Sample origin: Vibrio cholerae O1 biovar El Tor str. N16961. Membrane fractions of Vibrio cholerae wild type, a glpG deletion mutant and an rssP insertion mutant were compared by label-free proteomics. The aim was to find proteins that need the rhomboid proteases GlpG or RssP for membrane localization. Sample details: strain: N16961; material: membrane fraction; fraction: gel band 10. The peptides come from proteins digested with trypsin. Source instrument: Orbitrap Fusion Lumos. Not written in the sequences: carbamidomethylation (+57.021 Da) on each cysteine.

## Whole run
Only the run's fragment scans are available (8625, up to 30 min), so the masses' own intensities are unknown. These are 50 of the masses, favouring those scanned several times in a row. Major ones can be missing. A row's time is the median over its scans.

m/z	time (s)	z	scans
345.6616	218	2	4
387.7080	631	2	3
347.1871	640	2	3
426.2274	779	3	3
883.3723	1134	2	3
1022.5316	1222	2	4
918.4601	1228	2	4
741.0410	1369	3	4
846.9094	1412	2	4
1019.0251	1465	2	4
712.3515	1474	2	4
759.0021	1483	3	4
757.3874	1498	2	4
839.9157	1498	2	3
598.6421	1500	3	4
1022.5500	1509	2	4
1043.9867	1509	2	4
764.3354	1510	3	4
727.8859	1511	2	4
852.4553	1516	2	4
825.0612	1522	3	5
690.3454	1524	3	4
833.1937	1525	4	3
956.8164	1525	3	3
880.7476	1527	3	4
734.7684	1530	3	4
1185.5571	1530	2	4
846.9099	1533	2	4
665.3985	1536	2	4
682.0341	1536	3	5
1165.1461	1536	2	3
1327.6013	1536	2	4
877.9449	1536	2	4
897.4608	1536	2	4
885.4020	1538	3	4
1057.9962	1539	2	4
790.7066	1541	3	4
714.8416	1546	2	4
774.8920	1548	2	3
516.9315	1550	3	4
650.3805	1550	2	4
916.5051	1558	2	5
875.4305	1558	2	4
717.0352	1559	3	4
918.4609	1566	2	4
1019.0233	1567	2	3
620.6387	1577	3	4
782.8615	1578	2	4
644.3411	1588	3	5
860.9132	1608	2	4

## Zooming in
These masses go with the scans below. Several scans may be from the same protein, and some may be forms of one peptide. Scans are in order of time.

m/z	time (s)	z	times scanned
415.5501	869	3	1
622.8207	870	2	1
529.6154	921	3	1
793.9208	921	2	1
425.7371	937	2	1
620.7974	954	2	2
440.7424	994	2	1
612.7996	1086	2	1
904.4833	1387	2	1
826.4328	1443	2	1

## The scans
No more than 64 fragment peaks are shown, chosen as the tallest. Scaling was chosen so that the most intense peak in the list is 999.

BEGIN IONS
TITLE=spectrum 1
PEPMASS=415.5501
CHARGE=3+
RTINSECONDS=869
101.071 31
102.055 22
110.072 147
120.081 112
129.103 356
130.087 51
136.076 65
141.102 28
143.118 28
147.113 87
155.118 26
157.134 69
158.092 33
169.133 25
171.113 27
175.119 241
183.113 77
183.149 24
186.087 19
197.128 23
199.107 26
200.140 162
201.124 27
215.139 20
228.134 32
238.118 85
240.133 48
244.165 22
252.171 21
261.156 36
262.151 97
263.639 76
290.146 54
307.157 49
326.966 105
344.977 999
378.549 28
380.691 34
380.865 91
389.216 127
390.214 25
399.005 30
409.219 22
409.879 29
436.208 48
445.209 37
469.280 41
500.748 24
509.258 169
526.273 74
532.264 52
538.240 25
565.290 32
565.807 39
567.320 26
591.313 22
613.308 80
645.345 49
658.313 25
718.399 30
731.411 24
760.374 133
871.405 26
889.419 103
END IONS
Peak annotations:
102.055 → immonium E
110.072 → immonium H
120.081 → immonium F
158.092 → y1-NH3
175.119 → y1
200.140 → a2
228.134 → b2
263.639 → y4++
290.146 → y2
307.157 → y5++
380.691 → y6++
389.216 → y3
409.879 → precursor-NH3+++
436.208 → y7-H2O++
445.209 → y7++
500.748 → y8-NH3++
509.258 → y8++
526.273 → y4
565.807 → y9++
613.308 → y5
760.374 → y6
871.405 → y7-H2O
889.419 → y7
Putative IDs: {"NLKEFSHVDR": "99%"}
Protein: histidine kinase (VC_1084, Q9KT21)

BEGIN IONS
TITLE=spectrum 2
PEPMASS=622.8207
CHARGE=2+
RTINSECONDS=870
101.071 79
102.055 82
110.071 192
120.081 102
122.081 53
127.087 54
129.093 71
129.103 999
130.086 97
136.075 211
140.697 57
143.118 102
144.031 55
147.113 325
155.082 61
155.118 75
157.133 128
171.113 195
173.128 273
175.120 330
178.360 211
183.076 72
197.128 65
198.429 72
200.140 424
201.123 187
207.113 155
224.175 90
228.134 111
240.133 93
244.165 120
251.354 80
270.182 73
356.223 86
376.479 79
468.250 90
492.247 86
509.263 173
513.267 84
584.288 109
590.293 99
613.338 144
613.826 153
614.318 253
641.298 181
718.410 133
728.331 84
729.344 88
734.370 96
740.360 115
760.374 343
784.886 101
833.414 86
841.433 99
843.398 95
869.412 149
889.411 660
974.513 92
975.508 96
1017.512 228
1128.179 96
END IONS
The same neutral mass as scan 1, in a different charge state and at about the same time. Recurring here: scan 1's b2, y1, y6, y7 and y8++.
Peak annotations:
102.055 → immonium E
110.071 → immonium H
120.081 → immonium F
175.120 → y1
200.140 → a2
228.134 → b2
356.223 → b3
468.250 → b4-NH3
492.247 → internal-KEFS
509.263 → y8++
613.826 → precursor-H2O++
614.318 → precursor-NH3++
760.374 → y6
889.411 → y7
1017.512 → y8
Putative IDs: {"NLKEFSHVDR": "90%"}
Protein: histidine kinase (VC_1084, Q9KT21)

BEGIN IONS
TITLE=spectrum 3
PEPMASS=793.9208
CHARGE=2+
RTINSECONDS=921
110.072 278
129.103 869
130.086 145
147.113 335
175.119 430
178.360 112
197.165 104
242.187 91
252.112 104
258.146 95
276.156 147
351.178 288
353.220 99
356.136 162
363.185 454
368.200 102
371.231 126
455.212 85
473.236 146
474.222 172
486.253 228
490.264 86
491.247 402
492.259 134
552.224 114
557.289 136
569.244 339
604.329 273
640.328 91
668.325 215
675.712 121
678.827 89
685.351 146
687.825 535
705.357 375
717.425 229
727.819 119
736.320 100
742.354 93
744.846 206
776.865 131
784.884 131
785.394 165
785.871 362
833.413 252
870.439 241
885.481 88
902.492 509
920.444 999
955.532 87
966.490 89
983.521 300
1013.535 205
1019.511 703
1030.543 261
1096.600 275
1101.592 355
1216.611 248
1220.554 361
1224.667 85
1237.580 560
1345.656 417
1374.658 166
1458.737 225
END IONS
Peak annotations:
129.103 → y1-H2O
130.086 → y1-NH3
147.113 → y1
242.187 → b2
258.146 → y2-H2O
276.156 → y2
353.220 → b3-H2O
363.185 → y3
371.231 → b3
473.236 → y4-H2O
474.222 → y4-NH3
486.253 → b4
491.247 → y4
492.259 → b9++
557.289 → b5
604.329 → y5
668.325 → b6-NH3
685.351 → b6
717.425 → y6
785.394 → precursor-NH3++
870.439 → b8
885.481 → y8-NH3
902.492 → y8
966.490 → b9-NH3
983.521 → b9
1013.535 → y9-NH3
1030.543 → y9
1096.600 → b10
1101.592 → y10
1216.611 → y11
1224.667 → b11
1345.656 → y12
1458.737 → y13
Putative IDs: {"KLEDAQGQLIQSEK": "99%"}
Protein: histidine kinase (VC_1084, Q9KT21)

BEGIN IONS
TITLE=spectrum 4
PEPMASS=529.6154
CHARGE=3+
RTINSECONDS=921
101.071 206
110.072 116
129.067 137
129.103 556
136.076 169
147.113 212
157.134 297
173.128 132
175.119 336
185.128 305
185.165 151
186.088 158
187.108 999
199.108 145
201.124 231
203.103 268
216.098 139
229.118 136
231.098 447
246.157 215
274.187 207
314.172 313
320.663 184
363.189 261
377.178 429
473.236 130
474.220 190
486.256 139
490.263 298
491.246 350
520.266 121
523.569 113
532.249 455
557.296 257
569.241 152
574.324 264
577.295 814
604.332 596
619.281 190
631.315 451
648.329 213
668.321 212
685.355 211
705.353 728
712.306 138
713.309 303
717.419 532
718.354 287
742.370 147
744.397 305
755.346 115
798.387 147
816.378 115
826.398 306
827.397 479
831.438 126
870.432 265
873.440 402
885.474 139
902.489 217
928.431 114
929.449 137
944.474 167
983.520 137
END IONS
Same neutral mass as scan 3, in a different charge state and at about the same time. Recurring here: that scan's b8, b9, y1, y3, y4, y5, y6 and y8.
Peak annotations:
101.071 → immonium Q
129.103 → y1-H2O
147.113 → y1
363.189 → y3
473.236 → y4-H2O
474.220 → y4-NH3
486.256 → b4
491.246 → y4
557.296 → b5
604.332 → y5
668.321 → b6-NH3
685.355 → b6
717.419 → y6
742.370 → b7
870.432 → b8
885.474 → y8-NH3
902.489 → y8
983.520 → b9
Putative IDs: {"KLEDAQGQLIQSEK": "99%"}
Protein: histidine kinase (VC_1084, Q9KT21)

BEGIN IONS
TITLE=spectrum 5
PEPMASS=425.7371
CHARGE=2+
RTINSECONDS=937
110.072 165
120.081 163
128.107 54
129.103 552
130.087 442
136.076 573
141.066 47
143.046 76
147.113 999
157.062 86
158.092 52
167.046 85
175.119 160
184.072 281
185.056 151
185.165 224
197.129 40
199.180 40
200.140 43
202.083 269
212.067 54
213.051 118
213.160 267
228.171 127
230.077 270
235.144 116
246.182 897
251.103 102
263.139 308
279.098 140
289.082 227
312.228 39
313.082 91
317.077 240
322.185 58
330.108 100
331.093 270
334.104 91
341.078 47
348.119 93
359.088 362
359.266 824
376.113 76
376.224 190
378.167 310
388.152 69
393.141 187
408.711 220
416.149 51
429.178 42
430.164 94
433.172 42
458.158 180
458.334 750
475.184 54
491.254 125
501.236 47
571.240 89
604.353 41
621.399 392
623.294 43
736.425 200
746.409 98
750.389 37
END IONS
Peak annotations:
129.103 → y1-H2O
130.087 → y1-NH3
136.076 → immonium Y
147.113 → y1
185.165 → internal-VI-CO
202.083 → a2
212.067 → b2-H2O
213.051 → b2-NH3
213.160 → internal-VI
228.171 → y2-H2O
230.077 → b2
235.144 → internal-YV-CO
246.182 → y2
251.103 → internal-DY-CO
263.139 → internal-YV
279.098 → internal-DY
312.228 → internal-VIV
359.266 → y3
376.113 → b3-NH3
376.224 → internal-YVI
378.167 → internal-DYV
393.141 → b3
458.334 → y4
475.184 → b4-NH3
491.254 → internal-DYVI
621.399 → y5
736.425 → y6
Putative IDs: {"NDYVIVK": "99%"}
Protein: histidine kinase (VC_1084, Q9KT21)

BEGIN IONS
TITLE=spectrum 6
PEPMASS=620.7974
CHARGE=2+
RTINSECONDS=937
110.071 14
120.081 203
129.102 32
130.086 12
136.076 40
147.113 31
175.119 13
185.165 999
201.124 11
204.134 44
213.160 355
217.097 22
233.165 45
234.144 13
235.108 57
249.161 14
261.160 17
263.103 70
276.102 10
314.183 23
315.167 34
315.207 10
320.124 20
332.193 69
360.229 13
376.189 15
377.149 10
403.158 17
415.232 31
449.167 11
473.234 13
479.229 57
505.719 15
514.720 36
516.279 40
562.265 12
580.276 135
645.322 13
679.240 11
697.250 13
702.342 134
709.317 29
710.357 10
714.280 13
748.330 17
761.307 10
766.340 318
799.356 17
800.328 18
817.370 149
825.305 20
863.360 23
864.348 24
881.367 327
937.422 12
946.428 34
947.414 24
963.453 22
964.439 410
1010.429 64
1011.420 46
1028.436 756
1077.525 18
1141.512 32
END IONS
Peak annotations:
120.081 → immonium F
129.102 → y1-H2O
130.086 → y1-NH3
147.113 → y1
185.165 → a2
204.134 → y2
213.160 → b2
233.165 → internal-IF-CO
235.108 → internal-FD-CO
261.160 → internal-IF
263.103 → internal-FD
276.102 → internal-M[Oxidation]Q
314.183 → y3-H2O
315.167 → y3-NH3
320.124 → internal-FDG
332.193 → y3
360.229 → b3
376.189 → internal-IFD
377.149 → internal-TM[Oxidation]Q
415.232 → y4-CH4SO
449.167 → internal-FDGE
479.229 → y4
505.719 → y9-H2O++
514.720 → y9++
516.279 → y5-CH4SO
562.265 → y5-H2O
580.276 → y5
645.322 → y6-CH4SO
702.342 → y7-CH4SO
709.317 → y6
748.330 → y7-H2O
766.340 → y7
817.370 → y8-CH4SO
863.360 → y8-H2O
864.348 → y8-NH3
881.367 → y8
964.439 → y9-CH4SO
1010.429 → y9-H2O
1028.436 → y9
1077.525 → y10-CH4SO
1141.512 → y10
Putative IDs: {"VIFDGETM[Oxidation]QGK": "99%"}
Protein: histidine kinase (VC_1084, Q9KT21)

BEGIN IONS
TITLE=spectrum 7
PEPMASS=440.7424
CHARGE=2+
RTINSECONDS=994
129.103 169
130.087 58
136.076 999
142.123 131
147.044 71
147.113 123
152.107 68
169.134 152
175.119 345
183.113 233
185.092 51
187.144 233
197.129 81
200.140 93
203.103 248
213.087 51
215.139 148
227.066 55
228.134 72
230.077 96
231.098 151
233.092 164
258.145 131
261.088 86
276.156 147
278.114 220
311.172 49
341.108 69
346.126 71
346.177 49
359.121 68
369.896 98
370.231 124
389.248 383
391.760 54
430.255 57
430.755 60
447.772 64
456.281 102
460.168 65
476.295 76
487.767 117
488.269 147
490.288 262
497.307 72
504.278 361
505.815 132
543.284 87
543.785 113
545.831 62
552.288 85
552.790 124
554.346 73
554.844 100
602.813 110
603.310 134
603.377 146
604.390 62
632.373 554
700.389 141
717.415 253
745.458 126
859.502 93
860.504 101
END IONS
Peak annotations:
129.103 → y1-H2O
130.087 → y1-NH3
136.076 → immonium Y
147.113 → y1
258.145 → y2-H2O
261.088 → b2-NH3
276.156 → y2
278.114 → b2
490.288 → y4
603.377 → y5
700.389 → y6-NH3
717.415 → y6
Putative IDs: {"YNITLEK": "99%"}
Protein: histidine kinase (VC_1084, Q9KT21)
Probable co-eluting peptide: LTEDNIKDTLR (3+), giving y1 175.119, b2 215.139, y3 389.248, y4 504.278, y5 632.373, y6 745.458, y7 859.502

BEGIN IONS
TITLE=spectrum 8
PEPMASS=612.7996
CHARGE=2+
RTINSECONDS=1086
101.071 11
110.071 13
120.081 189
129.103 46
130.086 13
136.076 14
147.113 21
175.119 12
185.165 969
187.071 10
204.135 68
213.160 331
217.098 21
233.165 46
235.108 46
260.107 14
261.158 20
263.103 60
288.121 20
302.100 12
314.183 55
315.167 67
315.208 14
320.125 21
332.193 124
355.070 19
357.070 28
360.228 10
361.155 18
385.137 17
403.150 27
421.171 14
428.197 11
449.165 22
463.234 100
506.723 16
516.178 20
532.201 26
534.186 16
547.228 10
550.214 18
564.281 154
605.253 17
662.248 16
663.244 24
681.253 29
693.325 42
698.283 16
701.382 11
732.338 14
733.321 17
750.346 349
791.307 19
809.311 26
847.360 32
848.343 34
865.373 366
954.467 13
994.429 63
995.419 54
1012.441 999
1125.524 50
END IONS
Against scan 6, this peptide measures about 16.00 Da lighter. The peaks in common include scan 6's b2, b3, y1, y2 and y3. Shifted by that mass: scan 6's y4 to 463.234, y5 to 564.281, y6 to 693.325, y7 to 750.346, y8 to 865.373.
Peak annotations:
101.071 → immonium Q
120.081 → immonium F
129.103 → y1-H2O
130.086 → y1-NH3
147.113 → y1
185.165 → a2
187.071 → internal-GE
204.135 → y2
213.160 → b2
233.165 → internal-IF-CO
235.108 → internal-FD-CO
260.107 → internal-MQ
261.158 → internal-IF
263.103 → internal-FD
288.121 → internal-GET
302.100 → internal-DGE
314.183 → y3-H2O
315.167 → y3-NH3
320.125 → internal-FDG
332.193 → y3
360.228 → b3
361.155 → internal-TMQ
403.150 → internal-DGET
449.165 → internal-FDGE
463.234 → y4
506.723 → y9++
564.281 → y5
693.325 → y6
732.338 → y7-H2O
733.321 → y7-NH3
750.346 → y7
847.360 → y8-H2O
848.343 → y8-NH3
865.373 → y8
994.429 → y9-H2O
995.419 → y9-NH3
1012.441 → y9
1125.524 → y10
Putative IDs: {"VIFDGETMQGK": "99%"}
Protein: histidine kinase (VC_1084, Q9KT21)

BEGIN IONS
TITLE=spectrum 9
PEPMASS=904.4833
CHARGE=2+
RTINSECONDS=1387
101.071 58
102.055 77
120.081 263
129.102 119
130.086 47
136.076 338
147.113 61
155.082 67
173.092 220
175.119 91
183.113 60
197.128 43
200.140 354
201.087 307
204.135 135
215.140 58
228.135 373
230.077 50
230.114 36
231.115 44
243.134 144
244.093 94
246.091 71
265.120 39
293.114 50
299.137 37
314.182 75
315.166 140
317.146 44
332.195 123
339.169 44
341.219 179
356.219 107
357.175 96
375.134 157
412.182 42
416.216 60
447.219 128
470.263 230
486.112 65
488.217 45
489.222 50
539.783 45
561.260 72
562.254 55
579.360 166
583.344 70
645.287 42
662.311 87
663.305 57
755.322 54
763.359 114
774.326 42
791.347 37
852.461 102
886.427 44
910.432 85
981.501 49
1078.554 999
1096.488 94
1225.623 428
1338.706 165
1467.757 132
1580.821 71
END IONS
Peak annotations:
102.055 → immonium E
120.081 → immonium F
136.076 → immonium Y
175.119 → y1
200.140 → a2
215.140 → internal-LE-CO
228.135 → b2
243.134 → internal-LE
341.219 → b3
356.219 → internal-ILE
470.263 → b4
539.783 → y9++
579.360 → y4
583.344 → b5
852.461 → y7
981.501 → y8
1078.554 → y9
1225.623 → y10
1338.706 → y11
1467.757 → y12
1580.821 → y13
Putative IDs: {"NILELFPESADYLKR": "99%"}
Protein: histidine kinase (VC_1084, Q9KT21)

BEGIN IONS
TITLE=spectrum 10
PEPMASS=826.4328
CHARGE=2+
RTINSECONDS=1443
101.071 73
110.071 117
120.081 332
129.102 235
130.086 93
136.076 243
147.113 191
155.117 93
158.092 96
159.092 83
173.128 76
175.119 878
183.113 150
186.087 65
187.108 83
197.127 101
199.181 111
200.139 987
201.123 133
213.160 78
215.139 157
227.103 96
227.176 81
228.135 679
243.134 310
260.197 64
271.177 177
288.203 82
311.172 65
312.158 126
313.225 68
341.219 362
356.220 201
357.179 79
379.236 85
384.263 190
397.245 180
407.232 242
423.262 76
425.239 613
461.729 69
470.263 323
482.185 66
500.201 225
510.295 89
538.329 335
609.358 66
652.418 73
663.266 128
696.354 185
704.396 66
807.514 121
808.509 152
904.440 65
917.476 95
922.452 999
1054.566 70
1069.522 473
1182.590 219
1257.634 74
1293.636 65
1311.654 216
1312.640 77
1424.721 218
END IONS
Compared with scan 9, this peptide measures about 156.10 Da lighter. Recurring here: that scan's b2, b3 and b4. Moved by the same mass, divided by the ion's charge: that scan's y4 to 423.262 (y3 here), y7 to 696.354 (y6 here), y9 to 922.452 (y8 here), y9++ to 461.729 (y8++ here), y10 to 1069.522 (y9 here).
Peak annotations:
120.081 → immonium F
129.102 → y1-H2O
130.086 → y1-NH3
136.076 → immonium Y
147.113 → y1
199.181 → internal-IL-CO
200.139 → a2
215.139 → internal-LE-CO
227.103 → internal-PE
227.176 → internal-IL
228.135 → b2
243.134 → internal-LE
260.197 → y2
313.225 → a3
341.219 → b3
356.220 → internal-ILE
423.262 → y3
461.729 → y8++
470.263 → b4
500.201 → internal-PESAD
663.266 → internal-PESADY
696.354 → y6
904.440 → y8-H2O
922.452 → y8
1069.522 → y9
1182.590 → y10
1293.636 → y11-H2O
1311.654 → y11
1424.721 → y12
Putative IDs: {"NILELFPESADYLK": "99%"}
Protein: histidine kinase (VC_1084, Q9KT21)

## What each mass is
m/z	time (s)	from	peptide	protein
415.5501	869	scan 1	NLKEFSHVDR	histidine kinase (Q9KT21)
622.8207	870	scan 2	NLKEFSHVDR	histidine kinase (Q9KT21)
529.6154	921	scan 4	KLEDAQGQLIQSEK	histidine kinase (Q9KT21)
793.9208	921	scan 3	KLEDAQGQLIQSEK	histidine kinase (Q9KT21)
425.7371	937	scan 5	NDYVIVK	histidine kinase (Q9KT21)
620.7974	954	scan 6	VIFDGETM[Oxidation]QGK	histidine kinase (Q9KT21)
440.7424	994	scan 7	YNITLEK	histidine kinase (Q9KT21)
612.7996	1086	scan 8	VIFDGETMQGK	histidine kinase (Q9KT21)
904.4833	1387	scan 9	NILELFPESADYLKR	histidine kinase (Q9KT21)
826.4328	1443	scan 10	NILELFPESADYLK	histidine kinase (Q9KT21)

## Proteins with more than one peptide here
- Scans 1, 2, 3, 4, 5, 6, 7, 8, 9 and 10: 7 peptides of histidine kinase (VC_1084, Q9KT21). These scans cover residues 24-30, 39-64, 158-171, 266-275 and 300-306 of its 439 residues.